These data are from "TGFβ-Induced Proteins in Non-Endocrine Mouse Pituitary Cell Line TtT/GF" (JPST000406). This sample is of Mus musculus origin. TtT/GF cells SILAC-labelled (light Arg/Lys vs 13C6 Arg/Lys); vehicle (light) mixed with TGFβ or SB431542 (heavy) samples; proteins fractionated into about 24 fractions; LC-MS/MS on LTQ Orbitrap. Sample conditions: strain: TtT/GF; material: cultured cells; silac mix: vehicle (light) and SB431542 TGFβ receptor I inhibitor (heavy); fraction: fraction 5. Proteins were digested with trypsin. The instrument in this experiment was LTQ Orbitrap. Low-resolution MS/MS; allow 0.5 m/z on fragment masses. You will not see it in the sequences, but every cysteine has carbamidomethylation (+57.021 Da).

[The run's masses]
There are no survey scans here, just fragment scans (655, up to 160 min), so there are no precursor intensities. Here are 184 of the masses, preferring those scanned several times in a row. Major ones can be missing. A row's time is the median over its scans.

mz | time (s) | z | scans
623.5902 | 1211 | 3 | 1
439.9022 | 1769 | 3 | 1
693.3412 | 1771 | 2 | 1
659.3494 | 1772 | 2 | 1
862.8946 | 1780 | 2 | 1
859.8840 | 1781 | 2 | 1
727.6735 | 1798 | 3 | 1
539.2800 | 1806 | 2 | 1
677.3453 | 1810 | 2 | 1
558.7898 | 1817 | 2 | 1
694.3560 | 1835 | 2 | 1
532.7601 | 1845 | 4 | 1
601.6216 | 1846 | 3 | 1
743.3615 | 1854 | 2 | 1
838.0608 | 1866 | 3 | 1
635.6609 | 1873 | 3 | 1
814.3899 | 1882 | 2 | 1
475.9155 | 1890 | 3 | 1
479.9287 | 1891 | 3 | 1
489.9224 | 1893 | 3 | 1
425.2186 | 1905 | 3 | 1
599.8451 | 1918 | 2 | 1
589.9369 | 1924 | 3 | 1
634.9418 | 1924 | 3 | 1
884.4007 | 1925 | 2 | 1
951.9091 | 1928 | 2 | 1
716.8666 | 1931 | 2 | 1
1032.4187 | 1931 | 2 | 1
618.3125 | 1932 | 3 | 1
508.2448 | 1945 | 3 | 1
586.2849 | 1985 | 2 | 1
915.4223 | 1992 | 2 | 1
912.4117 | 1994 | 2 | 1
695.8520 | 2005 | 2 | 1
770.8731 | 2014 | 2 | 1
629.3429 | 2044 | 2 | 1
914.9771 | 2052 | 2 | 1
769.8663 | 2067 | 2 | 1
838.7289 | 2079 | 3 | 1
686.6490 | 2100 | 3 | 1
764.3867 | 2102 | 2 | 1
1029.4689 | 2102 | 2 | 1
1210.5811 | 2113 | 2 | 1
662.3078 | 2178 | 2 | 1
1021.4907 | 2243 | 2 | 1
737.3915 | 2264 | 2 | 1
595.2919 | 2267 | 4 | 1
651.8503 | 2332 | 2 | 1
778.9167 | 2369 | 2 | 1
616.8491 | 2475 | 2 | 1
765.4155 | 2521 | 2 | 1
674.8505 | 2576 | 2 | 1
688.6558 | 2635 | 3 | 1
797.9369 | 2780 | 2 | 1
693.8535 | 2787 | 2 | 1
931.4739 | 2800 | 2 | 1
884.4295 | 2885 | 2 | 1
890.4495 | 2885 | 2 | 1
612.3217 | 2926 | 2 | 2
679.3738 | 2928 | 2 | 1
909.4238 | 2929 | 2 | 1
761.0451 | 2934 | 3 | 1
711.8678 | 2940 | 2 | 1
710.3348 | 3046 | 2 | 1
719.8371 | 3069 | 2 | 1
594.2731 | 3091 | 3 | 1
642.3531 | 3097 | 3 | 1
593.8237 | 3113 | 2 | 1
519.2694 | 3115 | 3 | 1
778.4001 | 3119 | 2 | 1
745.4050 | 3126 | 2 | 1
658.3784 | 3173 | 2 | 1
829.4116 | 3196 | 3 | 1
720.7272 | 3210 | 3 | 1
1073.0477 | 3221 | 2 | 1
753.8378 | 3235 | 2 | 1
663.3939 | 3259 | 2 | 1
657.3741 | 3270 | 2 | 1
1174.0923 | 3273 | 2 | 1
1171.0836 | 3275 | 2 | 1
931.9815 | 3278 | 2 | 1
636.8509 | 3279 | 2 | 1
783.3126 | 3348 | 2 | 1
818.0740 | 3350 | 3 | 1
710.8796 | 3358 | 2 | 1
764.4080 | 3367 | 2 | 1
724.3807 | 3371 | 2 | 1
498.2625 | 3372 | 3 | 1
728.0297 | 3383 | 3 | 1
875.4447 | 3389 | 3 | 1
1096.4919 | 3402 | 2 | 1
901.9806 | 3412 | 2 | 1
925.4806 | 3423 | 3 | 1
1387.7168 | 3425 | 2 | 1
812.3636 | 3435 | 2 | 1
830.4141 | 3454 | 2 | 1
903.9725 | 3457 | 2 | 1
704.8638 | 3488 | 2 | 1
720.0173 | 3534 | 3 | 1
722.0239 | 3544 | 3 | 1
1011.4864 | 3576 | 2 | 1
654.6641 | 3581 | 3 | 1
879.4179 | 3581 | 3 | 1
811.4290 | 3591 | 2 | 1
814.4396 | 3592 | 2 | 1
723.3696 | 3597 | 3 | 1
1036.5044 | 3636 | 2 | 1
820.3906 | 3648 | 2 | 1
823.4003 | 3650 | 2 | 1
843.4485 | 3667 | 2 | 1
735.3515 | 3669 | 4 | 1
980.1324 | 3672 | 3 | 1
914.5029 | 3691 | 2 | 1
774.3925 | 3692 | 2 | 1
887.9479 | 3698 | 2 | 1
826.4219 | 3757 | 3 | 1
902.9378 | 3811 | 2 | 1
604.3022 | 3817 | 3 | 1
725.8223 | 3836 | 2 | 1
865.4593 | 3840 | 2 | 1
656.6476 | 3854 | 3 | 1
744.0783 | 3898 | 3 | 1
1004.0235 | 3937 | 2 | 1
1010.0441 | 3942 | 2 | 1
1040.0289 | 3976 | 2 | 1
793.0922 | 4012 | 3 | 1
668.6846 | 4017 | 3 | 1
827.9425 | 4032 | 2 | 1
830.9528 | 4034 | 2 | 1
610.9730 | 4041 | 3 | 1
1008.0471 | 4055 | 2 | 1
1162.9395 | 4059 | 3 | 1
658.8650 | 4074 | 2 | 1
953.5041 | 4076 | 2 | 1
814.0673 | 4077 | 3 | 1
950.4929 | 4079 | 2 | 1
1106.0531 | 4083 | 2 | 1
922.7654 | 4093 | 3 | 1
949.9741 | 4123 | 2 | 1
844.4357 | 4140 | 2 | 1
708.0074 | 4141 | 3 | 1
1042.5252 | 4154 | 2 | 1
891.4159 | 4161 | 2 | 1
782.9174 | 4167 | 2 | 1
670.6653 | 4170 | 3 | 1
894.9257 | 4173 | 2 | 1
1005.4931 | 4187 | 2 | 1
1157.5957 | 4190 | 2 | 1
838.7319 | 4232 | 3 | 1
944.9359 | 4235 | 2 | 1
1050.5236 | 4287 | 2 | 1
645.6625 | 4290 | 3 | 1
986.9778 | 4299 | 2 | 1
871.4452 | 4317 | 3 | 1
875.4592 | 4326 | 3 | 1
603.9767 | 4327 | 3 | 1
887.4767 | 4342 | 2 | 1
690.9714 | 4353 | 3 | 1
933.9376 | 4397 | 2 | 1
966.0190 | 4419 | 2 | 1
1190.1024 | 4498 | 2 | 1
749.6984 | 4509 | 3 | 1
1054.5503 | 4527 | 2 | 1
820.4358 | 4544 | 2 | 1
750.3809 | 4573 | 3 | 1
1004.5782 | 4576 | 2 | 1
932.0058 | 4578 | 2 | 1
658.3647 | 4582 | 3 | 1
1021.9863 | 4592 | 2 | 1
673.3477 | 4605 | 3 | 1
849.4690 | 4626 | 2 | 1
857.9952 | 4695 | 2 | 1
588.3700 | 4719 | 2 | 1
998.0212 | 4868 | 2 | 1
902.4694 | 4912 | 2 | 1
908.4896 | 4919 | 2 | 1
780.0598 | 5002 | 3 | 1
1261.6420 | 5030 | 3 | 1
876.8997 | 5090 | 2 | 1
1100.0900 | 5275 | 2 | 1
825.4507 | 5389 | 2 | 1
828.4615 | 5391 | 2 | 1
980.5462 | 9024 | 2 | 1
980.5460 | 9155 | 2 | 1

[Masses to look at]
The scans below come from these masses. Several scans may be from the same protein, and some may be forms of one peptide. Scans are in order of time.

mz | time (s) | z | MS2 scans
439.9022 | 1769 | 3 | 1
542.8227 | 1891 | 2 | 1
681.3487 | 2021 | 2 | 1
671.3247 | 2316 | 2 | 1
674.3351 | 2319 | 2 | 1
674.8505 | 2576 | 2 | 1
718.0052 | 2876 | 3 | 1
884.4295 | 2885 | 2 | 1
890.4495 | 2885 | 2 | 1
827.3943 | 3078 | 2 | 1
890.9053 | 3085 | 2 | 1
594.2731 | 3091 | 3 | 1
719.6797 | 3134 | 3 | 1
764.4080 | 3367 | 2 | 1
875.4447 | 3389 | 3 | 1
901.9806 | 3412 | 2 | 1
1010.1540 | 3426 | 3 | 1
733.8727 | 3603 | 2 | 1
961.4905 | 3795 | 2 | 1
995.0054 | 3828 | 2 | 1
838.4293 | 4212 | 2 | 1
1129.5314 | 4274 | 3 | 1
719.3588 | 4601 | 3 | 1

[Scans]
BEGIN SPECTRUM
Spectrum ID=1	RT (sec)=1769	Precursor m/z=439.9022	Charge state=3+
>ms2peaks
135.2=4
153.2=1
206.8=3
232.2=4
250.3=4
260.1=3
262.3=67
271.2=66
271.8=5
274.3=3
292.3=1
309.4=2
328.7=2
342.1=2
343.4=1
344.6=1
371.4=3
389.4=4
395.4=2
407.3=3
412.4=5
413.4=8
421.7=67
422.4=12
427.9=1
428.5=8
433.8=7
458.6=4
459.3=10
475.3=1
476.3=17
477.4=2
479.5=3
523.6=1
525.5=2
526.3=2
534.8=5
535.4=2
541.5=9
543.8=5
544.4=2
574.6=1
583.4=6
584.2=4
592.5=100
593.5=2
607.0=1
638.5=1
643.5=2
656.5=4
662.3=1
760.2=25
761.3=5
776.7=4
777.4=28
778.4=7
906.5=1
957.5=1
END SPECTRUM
Proposed peptide: K(+6.02)PEDWDER(+6.02)PK(+6.02)
ID confidence: high
Competing matches: none close
Protein: Calnexin (Canx, P35564)
Peaks accounted for:
592.5  y9++
421.7  y6++
271.2  y4++
777.4  b6
476.3  b4
459.3  b4-NH3
541.5  y4
778.4  b6 isotope
543.8  y8++
412.4  y3
250.3  y2
135.2  y1-H2O
656.5  y5
206.8  y3++
479.5  y7++
477.4  b4 isotope
328.7  y5++
906.5  b7

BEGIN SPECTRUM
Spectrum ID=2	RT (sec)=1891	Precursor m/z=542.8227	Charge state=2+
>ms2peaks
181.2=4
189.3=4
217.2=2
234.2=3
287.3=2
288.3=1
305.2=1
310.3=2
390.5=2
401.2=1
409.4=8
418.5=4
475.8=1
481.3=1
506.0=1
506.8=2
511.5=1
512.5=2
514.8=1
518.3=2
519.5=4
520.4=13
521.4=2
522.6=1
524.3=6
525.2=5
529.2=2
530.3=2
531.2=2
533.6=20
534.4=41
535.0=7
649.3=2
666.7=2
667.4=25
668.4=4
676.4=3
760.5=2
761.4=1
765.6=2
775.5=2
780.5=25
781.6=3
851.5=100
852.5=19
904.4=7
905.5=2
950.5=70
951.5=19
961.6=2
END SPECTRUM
Proposed peptide: K(+6.02)VALEEVER(+6.02)
ID confidence: high
Competing matches: none close
Protein: Plectin (Plec, Q9QXS1)
Peaks accounted for:
851.5  y7
950.5  y8
780.5  y6
667.4  y5
533.6  precursor-H2O++
852.5  y7 isotope
951.5  y8 isotope
520.4  y4-H2O
409.4  y3
904.4  b8
668.4  y5 isotope
181.2  y1
418.5  b4
519.5  a5
781.6  y6 isotope
676.4  b6
234.2  b2
530.3  b5-NH3
775.5  b7
521.4  y4-H2O isotope
905.5  b8 isotope

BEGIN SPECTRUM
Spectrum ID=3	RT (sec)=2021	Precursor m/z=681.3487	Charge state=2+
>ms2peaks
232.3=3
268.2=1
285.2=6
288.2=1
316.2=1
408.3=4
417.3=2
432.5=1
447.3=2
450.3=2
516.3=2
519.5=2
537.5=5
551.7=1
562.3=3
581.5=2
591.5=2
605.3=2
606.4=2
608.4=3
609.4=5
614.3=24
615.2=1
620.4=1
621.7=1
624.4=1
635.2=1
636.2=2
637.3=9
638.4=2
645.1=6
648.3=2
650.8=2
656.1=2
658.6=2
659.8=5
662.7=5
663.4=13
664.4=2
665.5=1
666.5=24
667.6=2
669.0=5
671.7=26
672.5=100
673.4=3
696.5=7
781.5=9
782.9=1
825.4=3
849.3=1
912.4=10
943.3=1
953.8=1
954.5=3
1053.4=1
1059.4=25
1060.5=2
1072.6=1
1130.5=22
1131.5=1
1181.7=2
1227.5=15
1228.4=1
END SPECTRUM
Proposed peptide: K(+6.02)PAFMDEEVQR(+6.02)
ID confidence: high
Competing matches: none close
Protein: Small ribosomal subunit protein mS22 (Mrps22, Q9CXW2)
Peaks accounted for:
672.5  precursor-H2O++
1059.4  y8
614.3  y10++
666.5  y5
1130.5  y9
1227.5  y10
912.4  y7
781.5  y6
696.5  b6
285.2  b3-H2O
537.5  y4
408.3  y3
825.4  b7
954.5  b8
232.3  b2
1060.5  y8 isotope
581.5  b5
648.3  y5-H2O
667.6  y5 isotope
1131.5  y9 isotope
1228.4  y10 isotope

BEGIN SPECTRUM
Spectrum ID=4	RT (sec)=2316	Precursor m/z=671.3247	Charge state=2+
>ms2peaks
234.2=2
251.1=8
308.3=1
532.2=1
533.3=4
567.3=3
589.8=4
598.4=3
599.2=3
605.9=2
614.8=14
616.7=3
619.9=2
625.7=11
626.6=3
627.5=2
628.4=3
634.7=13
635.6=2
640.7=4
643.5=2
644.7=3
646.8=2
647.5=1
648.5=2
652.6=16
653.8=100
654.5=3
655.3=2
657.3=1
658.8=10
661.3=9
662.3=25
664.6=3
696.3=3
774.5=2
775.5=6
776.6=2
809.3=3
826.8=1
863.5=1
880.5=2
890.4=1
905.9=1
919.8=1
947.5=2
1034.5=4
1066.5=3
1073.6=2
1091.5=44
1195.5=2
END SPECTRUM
Proposed peptide: LHGSGDLEAWEK
ID confidence: high
Competing matches: none close
Protein: Cytosol aminopeptidase (Lap3, Q9CPY7)
Peaks accounted for:
1091.5  y10
614.8  y11++
251.1  b2
775.5  y6
533.3  y4
1034.5  y9
809.3  b8
567.3  b6
1066.5  b10
1195.5  b11
947.5  y8
1073.6  y10-H2O
880.5  b9
776.6  y6 isotope

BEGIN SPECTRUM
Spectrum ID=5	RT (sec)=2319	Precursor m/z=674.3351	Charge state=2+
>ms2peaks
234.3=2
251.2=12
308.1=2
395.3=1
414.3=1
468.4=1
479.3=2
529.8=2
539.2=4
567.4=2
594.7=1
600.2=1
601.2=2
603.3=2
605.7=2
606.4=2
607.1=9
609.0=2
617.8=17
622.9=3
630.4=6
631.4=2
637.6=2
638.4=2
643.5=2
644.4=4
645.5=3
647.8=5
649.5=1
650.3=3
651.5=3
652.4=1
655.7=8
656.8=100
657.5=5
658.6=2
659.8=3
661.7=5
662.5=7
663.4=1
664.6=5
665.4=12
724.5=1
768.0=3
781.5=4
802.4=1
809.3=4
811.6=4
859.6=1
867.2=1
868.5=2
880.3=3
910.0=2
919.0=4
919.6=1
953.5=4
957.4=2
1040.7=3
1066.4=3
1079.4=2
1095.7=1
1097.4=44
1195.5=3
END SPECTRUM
Against scan 4, the neutral mass is about 6.02 Da heavier. The peaks in common include that scan's b2, b6, b8, b9, b10 and b11. Shifted by that mass, divided by the ion's charge: scan 4's y4 to 539.2, y8 to 953.5, y10 to 1097.4, y11++ to 617.8.
Proposed peptide: LHGSGDLEAWEK(+6.02)
ID confidence: high
Competing matches: none close
Protein: Cytosol aminopeptidase (Lap3, Q9CPY7)
Peaks accounted for:
1097.4  y10
617.8  y11++
251.2  b2
665.4  precursor-H2O++
662.5  b7-H2O
539.2  y4
953.5  y8
809.3  b8
1066.4  b10
880.3  b9
1195.5  b11
650.3  y5-H2O
567.4  b6
663.4  b7-H2O isotope

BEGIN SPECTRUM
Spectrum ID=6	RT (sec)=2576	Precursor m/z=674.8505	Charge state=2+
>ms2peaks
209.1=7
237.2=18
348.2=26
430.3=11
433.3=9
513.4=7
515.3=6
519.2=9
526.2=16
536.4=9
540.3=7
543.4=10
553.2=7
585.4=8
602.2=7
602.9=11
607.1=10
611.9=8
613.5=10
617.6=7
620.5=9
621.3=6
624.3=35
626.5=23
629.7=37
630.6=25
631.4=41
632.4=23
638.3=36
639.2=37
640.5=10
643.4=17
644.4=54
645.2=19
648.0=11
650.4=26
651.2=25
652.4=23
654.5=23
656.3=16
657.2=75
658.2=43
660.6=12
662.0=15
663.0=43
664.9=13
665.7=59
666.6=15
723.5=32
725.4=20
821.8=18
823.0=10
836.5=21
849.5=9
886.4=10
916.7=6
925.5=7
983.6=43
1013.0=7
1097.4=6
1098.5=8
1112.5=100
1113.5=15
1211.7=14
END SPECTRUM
Proposed peptide: HVEFLVAENER(+6.02)
ID confidence: high
Competing matches: none close
Protein: Nuclear receptor-binding factor 2 (Nrbf2, Q8VCQ3)
Peaks accounted for:
1112.5  y9
665.7  precursor-H2O++
983.6  y8
624.3  y5
723.5  y6
348.2  b3-H2O
626.5  b5
836.5  y7
725.4  b6
237.2  b2
1113.5  y9 isotope
1211.7  y10
925.5  b8
553.2  y4
513.4  b4
209.1  a2

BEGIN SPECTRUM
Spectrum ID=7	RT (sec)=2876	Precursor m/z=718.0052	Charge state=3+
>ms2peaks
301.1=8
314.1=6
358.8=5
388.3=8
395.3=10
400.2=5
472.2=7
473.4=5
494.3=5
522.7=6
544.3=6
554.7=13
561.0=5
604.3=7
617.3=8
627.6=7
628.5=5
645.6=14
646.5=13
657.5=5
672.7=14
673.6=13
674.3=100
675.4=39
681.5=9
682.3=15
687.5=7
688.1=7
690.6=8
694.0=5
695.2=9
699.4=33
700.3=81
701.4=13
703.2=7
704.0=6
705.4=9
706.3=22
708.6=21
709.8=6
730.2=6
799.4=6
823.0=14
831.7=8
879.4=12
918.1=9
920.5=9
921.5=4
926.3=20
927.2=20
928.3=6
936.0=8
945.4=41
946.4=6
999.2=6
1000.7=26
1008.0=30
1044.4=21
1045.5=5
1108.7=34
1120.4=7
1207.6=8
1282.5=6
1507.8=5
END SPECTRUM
Proposed peptide: HYNEEGSQVYNDAHILEK(+6.02)
ID confidence: high
Competing matches: none close
Protein: Protein polybromo-1 (Pbrm1, Q8BSQ9)
Peaks accounted for:
945.4  b8 or y8
1108.7  y9
699.4  y6-NH3
1008.0  y17++
1000.7  b17++
1044.4  b9
926.3  y16++
672.7  y17+++
645.6  y5
823.0  b14++
554.7  y9++
879.4  b15++
395.3  y3
936.0  b16++
1207.6  y10 or b10
831.7  y7
301.1  b2
627.6  y5-H2O
544.3  b4
730.2  b6
999.2  y17-H2O++
522.7  b9++
799.4  b7-H2O
1045.5  b9 isotope
1507.8  b13
358.8  y6++

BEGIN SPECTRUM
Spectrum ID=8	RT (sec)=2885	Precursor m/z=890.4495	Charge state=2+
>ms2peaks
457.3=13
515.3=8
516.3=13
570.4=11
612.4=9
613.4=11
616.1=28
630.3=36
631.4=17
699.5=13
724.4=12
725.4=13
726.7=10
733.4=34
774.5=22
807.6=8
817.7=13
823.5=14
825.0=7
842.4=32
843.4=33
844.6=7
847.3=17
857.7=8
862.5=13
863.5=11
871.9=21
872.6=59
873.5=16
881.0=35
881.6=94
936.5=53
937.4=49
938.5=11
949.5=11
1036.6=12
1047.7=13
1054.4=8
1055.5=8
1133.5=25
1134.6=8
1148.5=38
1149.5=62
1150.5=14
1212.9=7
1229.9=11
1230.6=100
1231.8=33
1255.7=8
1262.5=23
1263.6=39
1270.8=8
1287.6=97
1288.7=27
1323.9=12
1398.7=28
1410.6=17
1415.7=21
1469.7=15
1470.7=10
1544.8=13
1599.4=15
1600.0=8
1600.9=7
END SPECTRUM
Proposed peptide: K(+6.02)TEQGPPSSEYIFER(+6.02)
ID confidence: high
Competing matches: none close
Protein: Ornithine aminotransferase, mitochondrial (Oat, P29758)
Peaks accounted for:
1230.6  y10
1287.6  y11
881.6  precursor-H2O++
630.3  b6-NH3
733.4  y5
1231.8  y10 isotope
616.1  y10++
1288.7  y11 isotope
1133.5  y9
1415.7  y12
631.4  b6-NH3 isotope
823.5  y14++
699.5  y12-H2O++
457.3  y3
1544.8  y13
862.5  y6
1036.6  y8
570.4  y4
949.5  y7
1134.6  y9 isotope

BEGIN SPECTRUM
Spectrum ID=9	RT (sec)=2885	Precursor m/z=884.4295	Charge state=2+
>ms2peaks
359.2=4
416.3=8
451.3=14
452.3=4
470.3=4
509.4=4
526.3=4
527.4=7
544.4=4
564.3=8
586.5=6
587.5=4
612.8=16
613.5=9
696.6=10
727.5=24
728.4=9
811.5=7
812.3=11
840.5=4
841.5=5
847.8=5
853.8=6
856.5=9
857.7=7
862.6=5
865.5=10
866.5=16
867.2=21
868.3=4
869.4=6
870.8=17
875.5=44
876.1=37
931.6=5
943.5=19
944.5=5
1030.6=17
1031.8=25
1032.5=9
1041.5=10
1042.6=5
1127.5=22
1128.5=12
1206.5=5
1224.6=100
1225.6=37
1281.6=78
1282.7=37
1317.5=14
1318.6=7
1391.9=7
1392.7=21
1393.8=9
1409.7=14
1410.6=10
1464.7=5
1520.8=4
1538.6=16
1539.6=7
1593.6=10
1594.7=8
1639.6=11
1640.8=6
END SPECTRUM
Proposed peptide: KTEQGPPSSEYIFER
ID confidence: high
Competing matches: none close
Protein: Ornithine aminotransferase, mitochondrial (Oat, P29758)
Peaks accounted for:
1224.6  y10
1281.6  y11
875.5  precursor-H2O++
1282.7  y11 isotope
1225.6  y10 isotope
727.5  y5
1127.5  y9
1392.7  y12-NH3
943.5  y7
1030.6  y8
612.8  y10++
1538.6  y13
451.3  y3
1317.5  b12
1409.7  y12
1128.5  y9 isotope
1639.6  y14
1041.5  b10
1410.6  y12 isotope
696.6  y12-H2O++
1393.8  y12-NH3 isotope
728.4  y5 isotope
856.5  y6
564.3  y4
811.5  y14-H2O++
1318.6  b12 isotope
1539.6  y13 isotope
527.4  b5-NH3
1640.8  y14 isotope
1464.7  b13
944.5  y7 isotope
1042.6  b10 isotope
1206.5  y10-H2O
452.3  y3 isotope
1520.8  y13-H2O
544.4  b5
470.3  b4-NH3
359.2  b3
526.3  b5-H2O

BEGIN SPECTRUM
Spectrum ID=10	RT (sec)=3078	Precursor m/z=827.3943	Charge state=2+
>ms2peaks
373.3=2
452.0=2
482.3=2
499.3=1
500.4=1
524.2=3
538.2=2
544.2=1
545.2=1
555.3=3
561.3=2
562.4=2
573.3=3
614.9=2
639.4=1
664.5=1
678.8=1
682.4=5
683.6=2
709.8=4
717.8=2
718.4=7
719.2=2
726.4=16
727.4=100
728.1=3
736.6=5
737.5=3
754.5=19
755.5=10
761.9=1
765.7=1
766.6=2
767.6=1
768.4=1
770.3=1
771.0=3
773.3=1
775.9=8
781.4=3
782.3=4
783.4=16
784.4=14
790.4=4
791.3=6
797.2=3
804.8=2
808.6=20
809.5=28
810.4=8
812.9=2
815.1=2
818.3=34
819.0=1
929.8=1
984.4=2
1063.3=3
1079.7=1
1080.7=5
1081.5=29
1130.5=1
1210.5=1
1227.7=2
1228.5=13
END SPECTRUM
Proposed peptide: LSPQFPSEEDSFHK(+6.02)
ID confidence: high
Competing matches: none close
Protein: Translation initiation factor eIF2B subunit beta (Eif2b2, Q99LD9)
Peaks accounted for:
727.4  y12++
818.3  precursor-H2O++
1081.5  y9
1228.5  y10
524.2  y4
771.0  y13++
573.3  b5
555.3  b5-H2O

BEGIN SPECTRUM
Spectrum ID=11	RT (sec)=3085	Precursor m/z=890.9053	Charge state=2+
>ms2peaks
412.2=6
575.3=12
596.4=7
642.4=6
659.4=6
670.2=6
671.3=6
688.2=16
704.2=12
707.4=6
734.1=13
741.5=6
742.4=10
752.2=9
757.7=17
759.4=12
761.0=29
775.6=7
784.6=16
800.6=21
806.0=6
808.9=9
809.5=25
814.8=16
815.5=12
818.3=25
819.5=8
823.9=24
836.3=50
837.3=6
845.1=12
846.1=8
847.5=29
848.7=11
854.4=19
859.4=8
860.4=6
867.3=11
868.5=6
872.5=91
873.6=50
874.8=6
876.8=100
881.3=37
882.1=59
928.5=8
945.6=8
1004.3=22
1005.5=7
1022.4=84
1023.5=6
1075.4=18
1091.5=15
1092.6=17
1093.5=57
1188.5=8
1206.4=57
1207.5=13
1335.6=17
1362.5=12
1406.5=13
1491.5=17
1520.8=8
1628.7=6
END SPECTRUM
Proposed peptide: YPNAELAWCQEEHK(+6.02)
ID confidence: high
Competing matches: none close
Protein: 2-oxoglutarate dehydrogenase complex component E1 (Ogdh, Q60597)
Peaks accounted for:
1022.4  y7
882.1  precursor-H2O++
1093.5  y8
1206.4  y9
836.3  y6
761.0  y12++
809.5  y13++
818.3  y6-H2O
1004.3  y7-H2O
800.6  y13-H2O++
1075.4  y8-H2O
1335.6  y10
1491.5  b12
688.2  b6
814.8  b13++
1406.5  y11
1207.5  y9 isotope
1362.5  b11
704.2  y11++
759.4  b7
575.3  b5
742.4  b7-NH3
1520.8  y12
1188.5  y9-H2O
928.5  b8-NH3
819.5  y6-H2O isotope
945.6  b8
741.5  b7-H2O
1023.5  y7 isotope
670.2  b6-H2O
837.3  y6 isotope
1628.7  b13

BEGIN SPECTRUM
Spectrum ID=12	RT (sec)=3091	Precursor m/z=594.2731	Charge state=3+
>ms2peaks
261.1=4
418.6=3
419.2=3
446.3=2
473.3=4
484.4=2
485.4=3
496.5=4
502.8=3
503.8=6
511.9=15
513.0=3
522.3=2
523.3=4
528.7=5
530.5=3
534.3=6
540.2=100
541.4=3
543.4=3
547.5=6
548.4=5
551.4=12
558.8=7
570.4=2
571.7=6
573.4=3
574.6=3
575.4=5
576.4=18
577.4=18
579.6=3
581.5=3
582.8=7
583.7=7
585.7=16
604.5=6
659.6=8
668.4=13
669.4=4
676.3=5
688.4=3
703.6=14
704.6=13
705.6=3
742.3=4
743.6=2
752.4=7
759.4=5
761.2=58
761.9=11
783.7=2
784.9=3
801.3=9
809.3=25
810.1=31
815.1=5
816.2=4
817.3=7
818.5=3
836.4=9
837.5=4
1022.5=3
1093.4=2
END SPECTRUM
Same neutral mass as scan 11, in a different charge state and at about the same time. Shared peaks include that scan's b5, b6, b7, y6, y7, y8, y12++ and y13++.
Proposed peptide: YPNAELAWCQEEHK(+6.02)
ID confidence: high
Competing matches: none close
Protein: 2-oxoglutarate dehydrogenase complex component E1 (Ogdh, Q60597)
Peaks accounted for:
540.2  y13+++
761.2  y12++
809.3  y13++
511.9  y7++
703.6  y11++
668.4  y10++
836.4  y6
759.4  b7
676.3  y5
575.4  b5
261.1  b2
837.5  y6 isotope
1022.5  y7
688.4  b6
419.2  y3
446.3  b4
1093.4  y8

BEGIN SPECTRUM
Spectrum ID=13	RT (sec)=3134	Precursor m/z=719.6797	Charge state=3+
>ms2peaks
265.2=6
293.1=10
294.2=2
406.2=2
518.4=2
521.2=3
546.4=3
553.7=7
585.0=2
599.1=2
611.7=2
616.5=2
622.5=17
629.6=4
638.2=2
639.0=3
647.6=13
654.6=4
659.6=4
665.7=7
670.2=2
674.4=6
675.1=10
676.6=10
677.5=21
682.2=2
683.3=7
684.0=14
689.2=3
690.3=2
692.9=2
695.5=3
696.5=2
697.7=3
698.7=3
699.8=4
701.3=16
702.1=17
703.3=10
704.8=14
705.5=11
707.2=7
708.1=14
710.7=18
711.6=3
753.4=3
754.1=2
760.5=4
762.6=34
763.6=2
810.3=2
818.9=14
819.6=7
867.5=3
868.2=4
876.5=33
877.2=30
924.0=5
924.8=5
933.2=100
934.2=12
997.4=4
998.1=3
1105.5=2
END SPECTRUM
Proposed peptide: YEIDLDTSDHAHLEHISR(+6.02)
ID confidence: high
Competing matches: none close
Protein: ATP-dependent 6-phosphofructokinase, muscle type (Pfkm, P47857)
Peaks accounted for:
933.2  y16++
762.6  y13++
876.5  y15++
818.9  y14++
704.8  y12++
647.6  y5
293.1  b2
265.2  a2
654.6  y11++
760.5  y6
997.4  y17++
521.2  b4
1105.5  y9
406.2  b3

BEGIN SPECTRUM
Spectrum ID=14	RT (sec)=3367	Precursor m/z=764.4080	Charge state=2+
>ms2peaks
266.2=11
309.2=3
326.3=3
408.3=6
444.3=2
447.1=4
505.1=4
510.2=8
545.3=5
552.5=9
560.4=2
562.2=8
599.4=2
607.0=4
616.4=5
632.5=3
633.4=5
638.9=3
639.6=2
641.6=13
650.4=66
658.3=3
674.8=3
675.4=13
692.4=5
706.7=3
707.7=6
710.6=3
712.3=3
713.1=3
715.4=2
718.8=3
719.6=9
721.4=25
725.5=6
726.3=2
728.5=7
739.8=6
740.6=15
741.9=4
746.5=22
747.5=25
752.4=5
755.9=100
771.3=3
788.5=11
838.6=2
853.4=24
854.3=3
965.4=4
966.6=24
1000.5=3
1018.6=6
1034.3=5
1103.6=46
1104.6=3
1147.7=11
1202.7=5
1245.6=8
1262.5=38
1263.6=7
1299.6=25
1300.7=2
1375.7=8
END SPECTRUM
Proposed peptide: NNPVHLITEEDLK(+6.02)
ID confidence: high
Competing matches: none close
Protein: E3 UFM1-protein ligase 1 (Ufl1, Q8CCJ3)
Peaks accounted for:
755.9  precursor-H2O++
650.4  y11++
1103.6  y9
1262.5  b11
1299.6  y11
966.6  y8
853.4  y7
740.6  y6
675.4  b6
641.6  y11-H2O++
266.2  y2
1147.7  b10
788.5  b7
552.5  y9++
1245.6  b11-NH3
510.2  y4
1375.7  b12
562.2  b5
1263.6  b11 isotope
1018.6  b9
408.3  b4-NH3
1202.7  y10
545.3  b5-NH3
658.3  b6-NH3
771.3  b7-NH3
854.3  y7 isotope
1000.5  b9-H2O
326.3  b3
309.2  b3-NH3
1104.6  y9 isotope
1300.7  y11 isotope

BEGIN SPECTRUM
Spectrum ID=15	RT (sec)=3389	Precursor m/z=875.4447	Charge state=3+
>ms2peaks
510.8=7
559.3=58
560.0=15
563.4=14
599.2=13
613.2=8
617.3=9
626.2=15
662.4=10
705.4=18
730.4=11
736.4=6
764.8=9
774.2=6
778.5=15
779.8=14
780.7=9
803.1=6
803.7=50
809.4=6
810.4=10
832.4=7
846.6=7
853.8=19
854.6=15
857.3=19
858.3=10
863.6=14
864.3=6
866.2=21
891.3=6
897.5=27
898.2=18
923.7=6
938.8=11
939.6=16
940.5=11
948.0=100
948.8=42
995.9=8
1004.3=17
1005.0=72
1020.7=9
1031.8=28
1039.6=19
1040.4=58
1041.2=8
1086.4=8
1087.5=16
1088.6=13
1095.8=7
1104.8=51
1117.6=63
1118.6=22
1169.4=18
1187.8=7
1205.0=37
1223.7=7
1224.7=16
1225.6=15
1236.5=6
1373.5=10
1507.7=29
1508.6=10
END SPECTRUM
Proposed peptide: SEAEEAITSFNGHK(+6.02)PPGSSEPITVK(+6.02)
ID confidence: high
Competing matches: none close
Protein: ELAV-like protein 1 (Elavl1, P70372)
Peaks accounted for:
948.0  y18++
1117.6  y11
1040.4  y20++
559.3  y11++
1104.8  y21++
803.7  y23+++
1205.0  y23++
1507.7  b14
1031.8  b20++ or y20-NH3++
897.5  y17++
1118.6  y11 isotope
853.8  y16++
1169.4  y22++
626.2  y12++
563.4  y5
599.2  b6-H2O
730.4  b7
1508.6  b14 isotope
1373.5  b13
617.3  b6
1020.7  y10
846.6  y24+++
510.8  y10++
1095.8  y21-H2O++
803.1  b15++

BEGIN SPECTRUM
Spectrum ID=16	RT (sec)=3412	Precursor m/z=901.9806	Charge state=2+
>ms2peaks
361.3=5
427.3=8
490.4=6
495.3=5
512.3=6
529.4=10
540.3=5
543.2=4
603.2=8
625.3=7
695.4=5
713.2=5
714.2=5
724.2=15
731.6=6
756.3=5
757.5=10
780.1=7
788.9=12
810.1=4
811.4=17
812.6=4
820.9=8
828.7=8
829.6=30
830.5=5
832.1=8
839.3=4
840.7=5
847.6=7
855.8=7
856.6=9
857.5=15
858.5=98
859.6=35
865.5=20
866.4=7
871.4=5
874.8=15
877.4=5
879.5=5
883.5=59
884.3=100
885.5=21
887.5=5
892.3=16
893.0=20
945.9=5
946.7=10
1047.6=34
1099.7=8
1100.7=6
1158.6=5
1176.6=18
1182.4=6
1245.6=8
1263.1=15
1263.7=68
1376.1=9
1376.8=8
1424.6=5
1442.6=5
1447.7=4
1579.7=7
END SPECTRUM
Proposed peptide: LLEAISETNTQLEHAK(+6.02)
ID confidence: high
Competing matches: none close
Protein: A-kinase anchor protein 9 (Akap9, Q70FJ1)
Peaks accounted for:
1263.7  y11
1047.6  y9
829.6  a8
893.0  precursor-H2O++
1176.6  y10
857.5  b8
788.9  y14++
946.7  y8
603.2  y5
427.3  b4
1245.6  y11-H2O
1376.8  y12
1579.7  b14
490.4  y4
512.3  a5
731.6  y6
540.3  b5
361.3  y3
1158.6  y10-H2O
756.3  b7
1447.7  y13

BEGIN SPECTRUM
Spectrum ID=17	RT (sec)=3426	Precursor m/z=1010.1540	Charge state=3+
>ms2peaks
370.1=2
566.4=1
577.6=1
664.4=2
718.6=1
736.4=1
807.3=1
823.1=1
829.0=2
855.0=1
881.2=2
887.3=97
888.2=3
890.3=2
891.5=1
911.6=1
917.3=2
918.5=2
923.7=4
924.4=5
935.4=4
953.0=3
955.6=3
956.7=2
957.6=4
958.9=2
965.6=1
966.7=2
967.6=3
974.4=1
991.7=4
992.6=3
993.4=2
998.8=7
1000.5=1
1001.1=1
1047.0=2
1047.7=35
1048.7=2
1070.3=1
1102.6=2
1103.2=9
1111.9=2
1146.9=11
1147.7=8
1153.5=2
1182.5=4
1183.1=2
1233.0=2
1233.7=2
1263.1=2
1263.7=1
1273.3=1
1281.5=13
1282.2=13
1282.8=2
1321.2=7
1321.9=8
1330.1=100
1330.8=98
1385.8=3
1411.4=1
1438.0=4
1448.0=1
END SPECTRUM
Proposed peptide: GPSQPPTAAQPSGPVNMEETR(+6.02)PEGGYFSK(+6.02)
ID confidence: high
Competing matches: none close
Protein: PALM2-AKAP2 fusion protein (Pakap, O54931)
Peaks accounted for:
1330.1  y25++
887.3  y25+++
1047.7  y19++
1281.5  y24++
1146.9  y21++
1321.2  y25-H2O++
935.4  b10
1438.0  y27++
1182.5  y22++
955.6  y17++
890.3  y8

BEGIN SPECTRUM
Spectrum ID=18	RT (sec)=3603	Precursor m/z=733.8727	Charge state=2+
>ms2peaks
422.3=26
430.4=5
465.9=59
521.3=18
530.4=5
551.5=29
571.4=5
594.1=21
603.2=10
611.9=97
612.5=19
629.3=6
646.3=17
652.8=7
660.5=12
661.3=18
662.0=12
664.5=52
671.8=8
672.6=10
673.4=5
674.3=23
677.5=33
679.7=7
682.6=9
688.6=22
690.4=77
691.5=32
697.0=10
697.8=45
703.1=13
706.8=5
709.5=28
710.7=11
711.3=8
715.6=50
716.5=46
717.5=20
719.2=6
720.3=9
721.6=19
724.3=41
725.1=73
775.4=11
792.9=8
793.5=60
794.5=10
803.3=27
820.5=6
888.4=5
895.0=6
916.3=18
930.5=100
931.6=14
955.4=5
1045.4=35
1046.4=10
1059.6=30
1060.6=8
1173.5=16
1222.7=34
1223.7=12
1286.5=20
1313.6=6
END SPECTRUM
Proposed peptide: LMYEHELEQLR(+6.02)
ID confidence: high
Competing matches: none close
Protein: Kinesin family member 13B (Kif13b, A0A286YCV9)
Peaks accounted for:
930.5  y7
611.9  y9++
725.1  precursor-H2O++
793.5  y6
465.9  y7++
664.5  y5
1045.4  b8
1222.7  y9
677.5  y10++
1059.6  y8
551.5  y4
803.3  b6
422.3  y3
674.3  b5
1173.5  b9
931.6  y7 isotope
1223.7  y9 isotope
794.5  y6 isotope
1046.4  b8 isotope
1060.6  y8 isotope
530.4  y8++
888.4  a7

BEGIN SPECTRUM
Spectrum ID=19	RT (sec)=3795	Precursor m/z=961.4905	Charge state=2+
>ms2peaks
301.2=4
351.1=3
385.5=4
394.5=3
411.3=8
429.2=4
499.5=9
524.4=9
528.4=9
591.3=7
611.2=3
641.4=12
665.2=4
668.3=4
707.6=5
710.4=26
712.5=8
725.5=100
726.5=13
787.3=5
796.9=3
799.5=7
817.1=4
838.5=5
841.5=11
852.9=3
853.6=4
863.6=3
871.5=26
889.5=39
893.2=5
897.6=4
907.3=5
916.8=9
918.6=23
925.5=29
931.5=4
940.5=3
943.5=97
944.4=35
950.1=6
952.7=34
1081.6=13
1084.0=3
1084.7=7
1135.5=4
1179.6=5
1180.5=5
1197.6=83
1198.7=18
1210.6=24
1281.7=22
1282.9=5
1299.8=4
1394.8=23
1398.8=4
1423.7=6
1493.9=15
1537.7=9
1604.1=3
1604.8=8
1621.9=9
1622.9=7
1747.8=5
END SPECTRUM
Proposed peptide: HYQVLAEENIPENPLR
ID confidence: high
Competing matches: none close
Protein: Signal transducer and activator of transcription 2 (Stat2, Q9WVL2)
Peaks accounted for:
725.5  y6
1197.6  b10
1210.6  y10
1394.8  y12
1281.7  y11
1198.7  b10 isotope
1493.9  y13
726.5  y6 isotope
1081.6  y9
641.4  b5
841.5  b7
499.5  y4
1621.9  y14
1537.7  b13
528.4  b4
712.5  b6
1604.8  y14-NH3
411.3  b3-H2O
1622.9  y14 isotope
1084.7  b9
1423.7  b12
1747.8  b15
838.5  y7
1282.9  y11 isotope
1180.5  b10-NH3
1179.6  b10-H2O
893.2  y15++
301.2  b2
385.5  y3
429.2  b3
1604.1  y14-H2O

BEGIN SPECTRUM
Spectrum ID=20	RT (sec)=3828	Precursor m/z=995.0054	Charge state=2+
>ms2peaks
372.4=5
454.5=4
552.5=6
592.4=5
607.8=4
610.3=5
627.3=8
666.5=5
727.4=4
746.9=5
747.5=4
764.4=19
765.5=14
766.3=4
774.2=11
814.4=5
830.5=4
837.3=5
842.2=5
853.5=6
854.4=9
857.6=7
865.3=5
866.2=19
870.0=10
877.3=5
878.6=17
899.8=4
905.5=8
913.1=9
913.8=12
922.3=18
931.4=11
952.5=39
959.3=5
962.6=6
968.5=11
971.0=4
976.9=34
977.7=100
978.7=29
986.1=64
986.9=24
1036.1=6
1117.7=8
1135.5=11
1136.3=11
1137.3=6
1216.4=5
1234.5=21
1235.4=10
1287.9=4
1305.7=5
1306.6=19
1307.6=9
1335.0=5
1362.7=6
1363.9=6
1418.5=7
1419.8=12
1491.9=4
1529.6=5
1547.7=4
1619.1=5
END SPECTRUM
Proposed peptide: EEAIQLAVEELHQQHSK
ID confidence: high
Competing matches: none close
Protein: Golgb1 protein (Golgb1, B2RWW2)
Peaks accounted for:
986.1  precursor-H2O++
1234.5  y10
764.4  y6
866.2  y15++
878.6  b15++
774.2  y13++
1135.5  y9
1235.4  y10 isotope
854.4  b8
1117.7  y9-H2O
627.3  y5
1362.7  b12
1363.9  b12 isotope
610.3  y5-NH3
877.3  y7
837.3  b8-NH3
1305.7  y11
1529.6  y13-NH3
666.5  b6-H2O
727.4  a7
830.5  y14++

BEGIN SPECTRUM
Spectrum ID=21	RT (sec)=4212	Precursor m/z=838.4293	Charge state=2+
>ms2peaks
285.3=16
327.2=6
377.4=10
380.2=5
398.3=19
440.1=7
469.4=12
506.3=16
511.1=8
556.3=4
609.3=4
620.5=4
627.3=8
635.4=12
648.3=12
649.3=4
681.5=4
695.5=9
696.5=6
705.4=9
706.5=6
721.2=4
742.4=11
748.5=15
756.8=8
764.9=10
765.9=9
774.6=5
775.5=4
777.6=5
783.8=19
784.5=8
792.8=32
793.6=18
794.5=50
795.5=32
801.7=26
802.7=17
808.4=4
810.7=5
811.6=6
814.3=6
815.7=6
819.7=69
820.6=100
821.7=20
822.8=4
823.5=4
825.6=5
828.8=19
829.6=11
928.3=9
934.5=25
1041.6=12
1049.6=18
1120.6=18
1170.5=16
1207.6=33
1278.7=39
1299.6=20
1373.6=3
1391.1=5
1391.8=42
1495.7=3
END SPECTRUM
Proposed peptide: FHLASADWIEEPVR(+6.02)
ID confidence: high
Competing matches: none close
Protein: Large ribosomal subunit protein mL62 (Mrpl58, Q8R035)
Peaks accounted for:
1391.8  y12
1278.7  y11
1207.6  y10
934.5  y7
1299.6  b11
398.3  b3
1120.6  y9
1049.6  y8
1170.5  b10
285.3  b2
506.3  y4
748.5  y6
1041.6  b9
469.4  b4
635.4  y5
742.4  b7
829.6  precursor-H2O++
377.4  y3
764.9  y13++
627.3  b6
380.2  b3-H2O
556.3  b5
609.3  b6-H2O
1495.7  b13

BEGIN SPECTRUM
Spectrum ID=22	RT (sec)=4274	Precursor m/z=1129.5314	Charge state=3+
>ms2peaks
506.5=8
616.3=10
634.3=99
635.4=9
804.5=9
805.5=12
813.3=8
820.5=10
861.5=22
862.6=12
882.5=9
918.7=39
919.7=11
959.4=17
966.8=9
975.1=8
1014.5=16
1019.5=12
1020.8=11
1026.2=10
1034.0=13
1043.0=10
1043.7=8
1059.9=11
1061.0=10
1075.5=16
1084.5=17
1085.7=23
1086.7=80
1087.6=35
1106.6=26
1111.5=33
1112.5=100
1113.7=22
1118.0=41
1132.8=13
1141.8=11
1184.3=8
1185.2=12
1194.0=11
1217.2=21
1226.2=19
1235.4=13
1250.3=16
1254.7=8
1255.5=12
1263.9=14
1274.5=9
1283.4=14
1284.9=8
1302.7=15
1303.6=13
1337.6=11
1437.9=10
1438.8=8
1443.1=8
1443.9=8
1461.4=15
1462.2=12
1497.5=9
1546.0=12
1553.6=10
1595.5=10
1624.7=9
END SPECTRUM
Proposed peptide: TEHNQSYSQAGVTETEWTSGSSTGGPLQALTR(+6.02)
ID confidence: fairly high
Competing matches: none close
Protein: Lamina-associated polypeptide 2, isoforms beta/delta/epsilon/gamma (Tmpo, Q61029)
Peaks accounted for:
918.7  y9
1106.6  y11
861.5  y8
1226.2  b23-H2O++
1075.5  b9
1461.4  b28++
1302.7  b12
1235.4  b23++
1303.6  b12 isotope
1019.5  y10
862.6  y8 isotope
919.7  y9 isotope
1337.6  y14
1043.0  y20++
1553.6  b30++
1624.7  y16
804.5  y7
1254.7  b24-H2O++
813.3  y16++
975.1  b17++
1184.3  b22++

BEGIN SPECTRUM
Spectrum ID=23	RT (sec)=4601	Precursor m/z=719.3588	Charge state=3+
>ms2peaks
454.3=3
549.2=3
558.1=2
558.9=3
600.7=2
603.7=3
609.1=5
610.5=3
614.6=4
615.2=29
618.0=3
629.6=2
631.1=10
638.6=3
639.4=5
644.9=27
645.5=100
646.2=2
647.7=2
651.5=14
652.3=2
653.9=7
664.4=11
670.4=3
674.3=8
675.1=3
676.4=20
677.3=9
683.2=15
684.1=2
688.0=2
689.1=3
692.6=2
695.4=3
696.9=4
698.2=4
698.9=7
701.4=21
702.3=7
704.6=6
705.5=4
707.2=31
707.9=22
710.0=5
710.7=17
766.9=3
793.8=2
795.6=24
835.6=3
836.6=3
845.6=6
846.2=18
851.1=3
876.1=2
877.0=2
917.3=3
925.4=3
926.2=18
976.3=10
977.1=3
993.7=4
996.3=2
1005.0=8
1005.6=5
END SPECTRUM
Proposed peptide: FGTCTGILTSLEEHSEQLK(+6.02)
ID confidence: high
Competing matches: none close
Protein: D-glutamate cyclase, mitochondrial (Dglucy, Q8BH86)
Peaks accounted for:
644.9  y11-H2O++
795.6  y14++
701.4  y12-H2O++
926.2  y16++
846.2  y15++
710.7  y12++
651.5  y17+++
1005.0  y18++

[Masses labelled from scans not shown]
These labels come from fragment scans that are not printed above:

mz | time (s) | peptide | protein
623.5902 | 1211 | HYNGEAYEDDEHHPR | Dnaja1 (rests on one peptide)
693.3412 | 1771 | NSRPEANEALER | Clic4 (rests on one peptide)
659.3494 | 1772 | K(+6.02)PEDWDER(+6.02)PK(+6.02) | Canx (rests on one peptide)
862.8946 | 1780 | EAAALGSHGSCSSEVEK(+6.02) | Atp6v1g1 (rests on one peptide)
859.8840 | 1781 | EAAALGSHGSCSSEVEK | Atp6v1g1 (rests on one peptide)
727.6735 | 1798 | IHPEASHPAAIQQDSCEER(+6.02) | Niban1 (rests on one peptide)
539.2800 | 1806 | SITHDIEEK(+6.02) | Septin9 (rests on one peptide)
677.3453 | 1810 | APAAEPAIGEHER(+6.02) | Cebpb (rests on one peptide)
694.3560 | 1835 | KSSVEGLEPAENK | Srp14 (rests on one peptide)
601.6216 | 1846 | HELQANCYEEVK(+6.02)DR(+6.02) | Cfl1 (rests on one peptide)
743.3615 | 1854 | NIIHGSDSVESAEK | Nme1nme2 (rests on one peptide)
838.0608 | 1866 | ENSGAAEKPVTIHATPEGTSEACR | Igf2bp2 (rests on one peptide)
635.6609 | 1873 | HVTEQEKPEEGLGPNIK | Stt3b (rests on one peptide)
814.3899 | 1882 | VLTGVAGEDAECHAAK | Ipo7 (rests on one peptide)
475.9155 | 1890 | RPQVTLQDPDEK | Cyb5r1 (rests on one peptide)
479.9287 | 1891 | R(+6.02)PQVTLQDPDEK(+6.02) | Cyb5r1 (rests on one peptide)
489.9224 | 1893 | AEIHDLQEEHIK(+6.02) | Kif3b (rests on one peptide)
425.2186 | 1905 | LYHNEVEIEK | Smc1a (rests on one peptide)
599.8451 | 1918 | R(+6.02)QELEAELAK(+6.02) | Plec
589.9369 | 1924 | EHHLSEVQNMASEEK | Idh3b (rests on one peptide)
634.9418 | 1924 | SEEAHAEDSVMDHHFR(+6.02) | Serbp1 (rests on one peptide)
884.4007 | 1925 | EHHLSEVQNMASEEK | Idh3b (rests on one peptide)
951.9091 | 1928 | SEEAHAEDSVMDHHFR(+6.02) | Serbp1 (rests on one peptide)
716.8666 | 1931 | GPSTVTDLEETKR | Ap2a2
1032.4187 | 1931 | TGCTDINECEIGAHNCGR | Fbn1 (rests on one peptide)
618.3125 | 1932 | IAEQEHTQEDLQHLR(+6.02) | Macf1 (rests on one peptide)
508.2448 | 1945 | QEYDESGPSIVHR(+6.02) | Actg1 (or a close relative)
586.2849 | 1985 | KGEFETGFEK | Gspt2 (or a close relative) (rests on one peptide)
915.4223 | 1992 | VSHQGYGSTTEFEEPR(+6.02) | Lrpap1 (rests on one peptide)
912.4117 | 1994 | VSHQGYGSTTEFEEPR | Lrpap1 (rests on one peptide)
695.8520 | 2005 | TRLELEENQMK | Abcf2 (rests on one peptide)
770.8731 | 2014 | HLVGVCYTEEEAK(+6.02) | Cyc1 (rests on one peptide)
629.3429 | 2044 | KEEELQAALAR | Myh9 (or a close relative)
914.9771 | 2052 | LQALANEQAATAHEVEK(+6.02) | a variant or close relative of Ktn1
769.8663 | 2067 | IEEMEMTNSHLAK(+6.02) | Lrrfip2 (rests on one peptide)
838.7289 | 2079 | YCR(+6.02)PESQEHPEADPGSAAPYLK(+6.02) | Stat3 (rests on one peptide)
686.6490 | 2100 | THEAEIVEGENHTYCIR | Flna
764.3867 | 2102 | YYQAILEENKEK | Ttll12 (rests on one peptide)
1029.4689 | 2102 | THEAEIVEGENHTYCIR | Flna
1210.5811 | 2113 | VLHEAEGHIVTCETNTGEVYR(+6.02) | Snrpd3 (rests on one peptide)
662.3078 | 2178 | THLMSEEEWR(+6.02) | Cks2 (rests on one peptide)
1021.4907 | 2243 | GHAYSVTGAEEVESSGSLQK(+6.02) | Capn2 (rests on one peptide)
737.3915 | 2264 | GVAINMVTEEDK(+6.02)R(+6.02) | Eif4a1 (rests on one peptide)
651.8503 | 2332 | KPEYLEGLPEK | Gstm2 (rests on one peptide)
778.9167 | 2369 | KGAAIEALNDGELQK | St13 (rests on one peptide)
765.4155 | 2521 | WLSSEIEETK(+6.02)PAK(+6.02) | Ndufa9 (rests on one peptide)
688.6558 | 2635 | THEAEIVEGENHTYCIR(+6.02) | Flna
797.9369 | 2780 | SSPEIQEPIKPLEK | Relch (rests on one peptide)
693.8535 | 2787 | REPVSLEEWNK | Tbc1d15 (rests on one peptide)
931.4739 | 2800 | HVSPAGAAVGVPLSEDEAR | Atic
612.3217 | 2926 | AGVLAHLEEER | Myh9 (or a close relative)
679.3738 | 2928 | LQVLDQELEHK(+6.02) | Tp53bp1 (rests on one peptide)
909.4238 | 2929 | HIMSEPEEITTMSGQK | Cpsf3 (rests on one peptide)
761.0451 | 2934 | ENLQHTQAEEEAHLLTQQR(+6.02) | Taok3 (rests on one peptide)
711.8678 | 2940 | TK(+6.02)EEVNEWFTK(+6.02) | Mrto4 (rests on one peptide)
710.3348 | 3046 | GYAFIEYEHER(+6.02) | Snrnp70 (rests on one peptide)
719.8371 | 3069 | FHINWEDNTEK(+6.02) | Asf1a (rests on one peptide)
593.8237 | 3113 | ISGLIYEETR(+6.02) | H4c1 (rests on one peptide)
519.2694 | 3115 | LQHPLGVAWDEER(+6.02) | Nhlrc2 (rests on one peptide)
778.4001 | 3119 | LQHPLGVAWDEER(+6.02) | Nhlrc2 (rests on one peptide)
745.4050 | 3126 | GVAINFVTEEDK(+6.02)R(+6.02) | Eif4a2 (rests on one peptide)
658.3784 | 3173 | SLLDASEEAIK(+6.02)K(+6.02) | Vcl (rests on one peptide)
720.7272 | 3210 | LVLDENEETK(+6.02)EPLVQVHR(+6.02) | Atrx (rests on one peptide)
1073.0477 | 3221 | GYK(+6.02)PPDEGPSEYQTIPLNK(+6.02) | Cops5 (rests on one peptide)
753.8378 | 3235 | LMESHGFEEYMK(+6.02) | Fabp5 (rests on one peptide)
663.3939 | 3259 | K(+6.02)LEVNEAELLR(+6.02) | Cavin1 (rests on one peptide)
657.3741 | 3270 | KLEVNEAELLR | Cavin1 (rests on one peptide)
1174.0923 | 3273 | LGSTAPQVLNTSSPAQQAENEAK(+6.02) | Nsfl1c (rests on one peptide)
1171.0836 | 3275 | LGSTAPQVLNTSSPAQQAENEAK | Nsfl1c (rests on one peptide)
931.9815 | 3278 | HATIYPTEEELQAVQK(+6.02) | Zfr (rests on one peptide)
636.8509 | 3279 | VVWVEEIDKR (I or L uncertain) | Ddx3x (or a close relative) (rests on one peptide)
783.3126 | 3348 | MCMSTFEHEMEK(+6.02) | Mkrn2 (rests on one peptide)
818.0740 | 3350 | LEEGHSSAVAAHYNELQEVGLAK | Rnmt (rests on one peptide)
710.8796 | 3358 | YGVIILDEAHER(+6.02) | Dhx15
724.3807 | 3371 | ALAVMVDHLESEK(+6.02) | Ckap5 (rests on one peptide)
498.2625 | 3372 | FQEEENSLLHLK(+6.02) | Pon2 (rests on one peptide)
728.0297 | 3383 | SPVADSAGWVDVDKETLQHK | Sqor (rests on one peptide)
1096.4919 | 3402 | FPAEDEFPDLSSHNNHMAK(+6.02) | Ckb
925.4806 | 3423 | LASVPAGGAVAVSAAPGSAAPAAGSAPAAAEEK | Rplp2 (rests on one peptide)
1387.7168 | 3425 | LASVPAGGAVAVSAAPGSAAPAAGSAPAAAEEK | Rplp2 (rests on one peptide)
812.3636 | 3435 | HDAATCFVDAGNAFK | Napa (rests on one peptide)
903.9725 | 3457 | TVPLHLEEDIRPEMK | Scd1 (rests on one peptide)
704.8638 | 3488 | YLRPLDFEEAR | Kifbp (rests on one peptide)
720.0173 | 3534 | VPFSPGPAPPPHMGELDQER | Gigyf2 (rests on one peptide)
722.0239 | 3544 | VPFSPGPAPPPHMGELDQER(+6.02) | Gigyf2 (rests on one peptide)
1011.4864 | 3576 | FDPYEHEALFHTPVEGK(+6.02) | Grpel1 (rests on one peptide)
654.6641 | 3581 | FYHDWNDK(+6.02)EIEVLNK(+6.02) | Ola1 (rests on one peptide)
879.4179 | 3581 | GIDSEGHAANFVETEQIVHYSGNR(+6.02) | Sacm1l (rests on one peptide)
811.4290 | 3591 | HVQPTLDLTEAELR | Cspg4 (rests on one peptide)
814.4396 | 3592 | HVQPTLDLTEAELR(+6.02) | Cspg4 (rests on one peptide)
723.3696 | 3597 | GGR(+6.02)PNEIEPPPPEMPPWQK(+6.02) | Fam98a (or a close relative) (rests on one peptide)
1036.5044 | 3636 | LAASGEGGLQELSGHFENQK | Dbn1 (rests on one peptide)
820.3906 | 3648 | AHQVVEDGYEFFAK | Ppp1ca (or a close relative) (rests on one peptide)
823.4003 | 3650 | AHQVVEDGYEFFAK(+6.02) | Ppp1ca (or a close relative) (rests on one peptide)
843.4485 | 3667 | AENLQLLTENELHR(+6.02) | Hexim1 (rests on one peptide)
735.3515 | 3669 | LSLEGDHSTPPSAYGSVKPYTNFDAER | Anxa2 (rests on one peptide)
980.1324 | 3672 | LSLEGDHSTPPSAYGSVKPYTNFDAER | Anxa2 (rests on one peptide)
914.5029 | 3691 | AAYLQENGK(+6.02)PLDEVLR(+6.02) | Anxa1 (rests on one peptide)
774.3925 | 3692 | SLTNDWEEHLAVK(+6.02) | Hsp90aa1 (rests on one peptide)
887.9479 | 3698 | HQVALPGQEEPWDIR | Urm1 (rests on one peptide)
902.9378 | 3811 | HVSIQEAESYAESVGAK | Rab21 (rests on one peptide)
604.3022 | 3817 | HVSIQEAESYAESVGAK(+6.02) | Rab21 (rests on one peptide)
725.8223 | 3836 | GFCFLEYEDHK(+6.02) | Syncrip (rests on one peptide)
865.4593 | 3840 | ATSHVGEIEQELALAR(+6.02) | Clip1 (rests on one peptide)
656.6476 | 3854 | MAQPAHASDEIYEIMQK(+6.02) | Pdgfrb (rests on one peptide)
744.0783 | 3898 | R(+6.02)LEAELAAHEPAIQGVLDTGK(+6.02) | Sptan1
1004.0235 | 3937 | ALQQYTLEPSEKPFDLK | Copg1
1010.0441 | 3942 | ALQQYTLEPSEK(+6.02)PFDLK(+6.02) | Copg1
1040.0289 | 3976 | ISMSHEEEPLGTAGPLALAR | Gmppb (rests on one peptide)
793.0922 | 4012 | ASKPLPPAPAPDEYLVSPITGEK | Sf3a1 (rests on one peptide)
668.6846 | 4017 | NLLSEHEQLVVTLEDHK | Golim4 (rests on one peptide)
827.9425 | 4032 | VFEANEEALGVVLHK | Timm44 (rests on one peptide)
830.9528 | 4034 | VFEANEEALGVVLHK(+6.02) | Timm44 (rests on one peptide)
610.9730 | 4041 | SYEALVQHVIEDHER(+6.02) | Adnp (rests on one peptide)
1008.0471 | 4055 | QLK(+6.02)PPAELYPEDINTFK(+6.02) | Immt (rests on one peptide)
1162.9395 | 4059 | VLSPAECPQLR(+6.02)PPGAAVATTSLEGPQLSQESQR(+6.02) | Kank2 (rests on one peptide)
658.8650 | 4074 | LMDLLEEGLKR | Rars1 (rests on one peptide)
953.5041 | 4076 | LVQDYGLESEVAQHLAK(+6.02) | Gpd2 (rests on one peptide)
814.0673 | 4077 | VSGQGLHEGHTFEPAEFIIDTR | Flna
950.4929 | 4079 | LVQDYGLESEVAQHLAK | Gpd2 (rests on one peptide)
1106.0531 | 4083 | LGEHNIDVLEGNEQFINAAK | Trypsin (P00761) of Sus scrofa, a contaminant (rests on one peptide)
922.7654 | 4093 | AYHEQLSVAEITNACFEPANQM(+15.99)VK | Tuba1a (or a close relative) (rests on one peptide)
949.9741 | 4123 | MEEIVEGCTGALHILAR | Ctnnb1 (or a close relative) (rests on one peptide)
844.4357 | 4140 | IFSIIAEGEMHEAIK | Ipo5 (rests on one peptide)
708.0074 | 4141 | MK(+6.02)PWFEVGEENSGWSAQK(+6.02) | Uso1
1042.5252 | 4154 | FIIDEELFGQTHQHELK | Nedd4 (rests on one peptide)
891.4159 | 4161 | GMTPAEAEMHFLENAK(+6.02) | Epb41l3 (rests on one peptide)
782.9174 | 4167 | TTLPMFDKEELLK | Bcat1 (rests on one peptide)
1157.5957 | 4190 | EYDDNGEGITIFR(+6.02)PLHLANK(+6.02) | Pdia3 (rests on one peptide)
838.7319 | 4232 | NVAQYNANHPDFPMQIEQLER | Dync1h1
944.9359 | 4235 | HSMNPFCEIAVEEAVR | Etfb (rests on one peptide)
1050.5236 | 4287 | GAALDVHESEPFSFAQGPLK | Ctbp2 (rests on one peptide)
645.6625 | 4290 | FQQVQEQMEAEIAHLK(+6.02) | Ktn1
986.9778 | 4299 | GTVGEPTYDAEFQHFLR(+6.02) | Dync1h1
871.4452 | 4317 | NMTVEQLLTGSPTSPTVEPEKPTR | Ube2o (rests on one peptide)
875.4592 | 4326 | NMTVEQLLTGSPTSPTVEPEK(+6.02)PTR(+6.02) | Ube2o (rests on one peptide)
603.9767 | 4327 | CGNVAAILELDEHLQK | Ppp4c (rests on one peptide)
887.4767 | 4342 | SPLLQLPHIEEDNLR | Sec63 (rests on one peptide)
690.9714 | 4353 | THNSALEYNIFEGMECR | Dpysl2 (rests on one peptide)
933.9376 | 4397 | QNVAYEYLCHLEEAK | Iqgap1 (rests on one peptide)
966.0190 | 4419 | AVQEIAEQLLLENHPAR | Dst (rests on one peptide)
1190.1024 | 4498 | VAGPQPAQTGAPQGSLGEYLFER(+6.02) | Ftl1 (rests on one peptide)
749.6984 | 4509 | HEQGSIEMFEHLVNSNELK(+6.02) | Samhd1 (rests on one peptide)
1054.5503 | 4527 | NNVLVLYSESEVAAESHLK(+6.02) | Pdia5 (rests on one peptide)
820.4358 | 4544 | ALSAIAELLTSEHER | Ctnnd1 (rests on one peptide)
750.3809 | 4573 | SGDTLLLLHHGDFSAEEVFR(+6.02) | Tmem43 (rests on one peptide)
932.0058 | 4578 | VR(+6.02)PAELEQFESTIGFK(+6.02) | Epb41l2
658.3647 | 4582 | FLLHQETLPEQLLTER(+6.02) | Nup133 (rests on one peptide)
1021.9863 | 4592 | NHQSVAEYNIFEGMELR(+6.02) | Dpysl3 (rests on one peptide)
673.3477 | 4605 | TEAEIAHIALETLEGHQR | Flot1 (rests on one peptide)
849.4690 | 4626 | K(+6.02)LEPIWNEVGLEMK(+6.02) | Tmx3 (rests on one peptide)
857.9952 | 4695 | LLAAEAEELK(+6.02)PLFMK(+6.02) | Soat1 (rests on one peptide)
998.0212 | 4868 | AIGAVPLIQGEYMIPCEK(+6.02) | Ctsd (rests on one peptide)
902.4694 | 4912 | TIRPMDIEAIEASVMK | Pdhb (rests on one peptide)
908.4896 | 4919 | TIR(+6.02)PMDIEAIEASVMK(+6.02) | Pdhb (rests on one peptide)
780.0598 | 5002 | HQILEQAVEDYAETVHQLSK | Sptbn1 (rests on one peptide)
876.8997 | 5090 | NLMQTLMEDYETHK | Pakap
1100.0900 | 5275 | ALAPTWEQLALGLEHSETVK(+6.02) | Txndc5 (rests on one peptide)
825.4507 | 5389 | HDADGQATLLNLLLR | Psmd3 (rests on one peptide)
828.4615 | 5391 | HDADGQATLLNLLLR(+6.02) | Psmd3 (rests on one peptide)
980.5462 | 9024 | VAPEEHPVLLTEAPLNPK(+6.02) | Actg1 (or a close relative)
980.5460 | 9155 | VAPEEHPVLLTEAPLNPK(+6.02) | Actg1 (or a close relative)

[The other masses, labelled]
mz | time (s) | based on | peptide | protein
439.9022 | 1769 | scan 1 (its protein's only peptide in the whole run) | K(+6.02)PEDWDER(+6.02)PK(+6.02) | Canx (rests on one peptide)
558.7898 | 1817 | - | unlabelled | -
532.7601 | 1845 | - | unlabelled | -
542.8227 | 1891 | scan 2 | K(+6.02)VALEEVER(+6.02) | Plec
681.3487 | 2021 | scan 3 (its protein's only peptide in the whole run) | K(+6.02)PAFMDEEVQR(+6.02) | Mrps22 (rests on one peptide)
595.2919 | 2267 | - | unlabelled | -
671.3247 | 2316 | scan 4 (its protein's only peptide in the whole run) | LHGSGDLEAWEK | Lap3 (rests on one peptide)
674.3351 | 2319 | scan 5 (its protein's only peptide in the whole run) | LHGSGDLEAWEK(+6.02) | Lap3 (rests on one peptide)
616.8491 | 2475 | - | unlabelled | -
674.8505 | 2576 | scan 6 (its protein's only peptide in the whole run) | HVEFLVAENER(+6.02) | Nrbf2 (rests on one peptide)
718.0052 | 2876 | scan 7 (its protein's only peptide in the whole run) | HYNEEGSQVYNDAHILEK(+6.02) | Pbrm1 (rests on one peptide)
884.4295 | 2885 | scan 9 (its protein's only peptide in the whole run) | KTEQGPPSSEYIFER | Oat (rests on one peptide)
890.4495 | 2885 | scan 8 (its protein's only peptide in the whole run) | K(+6.02)TEQGPPSSEYIFER(+6.02) | Oat (rests on one peptide)
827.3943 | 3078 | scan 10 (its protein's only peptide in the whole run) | LSPQFPSEEDSFHK(+6.02) | Eif2b2 (rests on one peptide)
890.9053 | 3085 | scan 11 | YPNAELAWCQEEHK(+6.02) | Ogdh
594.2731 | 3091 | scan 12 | YPNAELAWCQEEHK(+6.02) | Ogdh
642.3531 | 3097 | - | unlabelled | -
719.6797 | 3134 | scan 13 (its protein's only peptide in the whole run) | YEIDLDTSDHAHLEHISR(+6.02) | Pfkm (rests on one peptide)
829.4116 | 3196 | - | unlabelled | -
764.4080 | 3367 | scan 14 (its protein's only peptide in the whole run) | NNPVHLITEEDLK(+6.02) | Ufl1 (rests on one peptide)
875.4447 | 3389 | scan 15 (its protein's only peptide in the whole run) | SEAEEAITSFNGHK(+6.02)PPGSSEPITVK(+6.02) | Elavl1 (rests on one peptide)
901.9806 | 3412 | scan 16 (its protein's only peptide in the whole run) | LLEAISETNTQLEHAK(+6.02) | Akap9 (rests on one peptide)
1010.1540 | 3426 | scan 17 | GPSQPPTAAQPSGPVNMEETR(+6.02)PEGGYFSK(+6.02) | Pakap
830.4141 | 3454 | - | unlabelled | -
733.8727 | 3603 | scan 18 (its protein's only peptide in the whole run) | LMYEHELEQLR(+6.02) | Kif13b (rests on one peptide)
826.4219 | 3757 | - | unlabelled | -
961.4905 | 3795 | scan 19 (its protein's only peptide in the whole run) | HYQVLAEENIPENPLR | Stat2 (rests on one peptide)
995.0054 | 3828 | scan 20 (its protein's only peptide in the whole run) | EEAIQLAVEELHQQHSK | Golgb1 (rests on one peptide)
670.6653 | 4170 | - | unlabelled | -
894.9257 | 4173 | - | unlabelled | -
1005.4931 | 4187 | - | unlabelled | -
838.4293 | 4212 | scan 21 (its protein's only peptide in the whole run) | FHLASADWIEEPVR(+6.02) | Mrpl58 (rests on one peptide)
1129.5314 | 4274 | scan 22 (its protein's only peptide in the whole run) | TEHNQSYSQAGVTETEWTSGSSTGGPLQALTR(+6.02) | Tmpo (rests on one peptide)
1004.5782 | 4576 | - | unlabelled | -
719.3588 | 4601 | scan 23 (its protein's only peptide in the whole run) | FGTCTGILTSLEEHSEQLK(+6.02) | Dglucy (rests on one peptide)
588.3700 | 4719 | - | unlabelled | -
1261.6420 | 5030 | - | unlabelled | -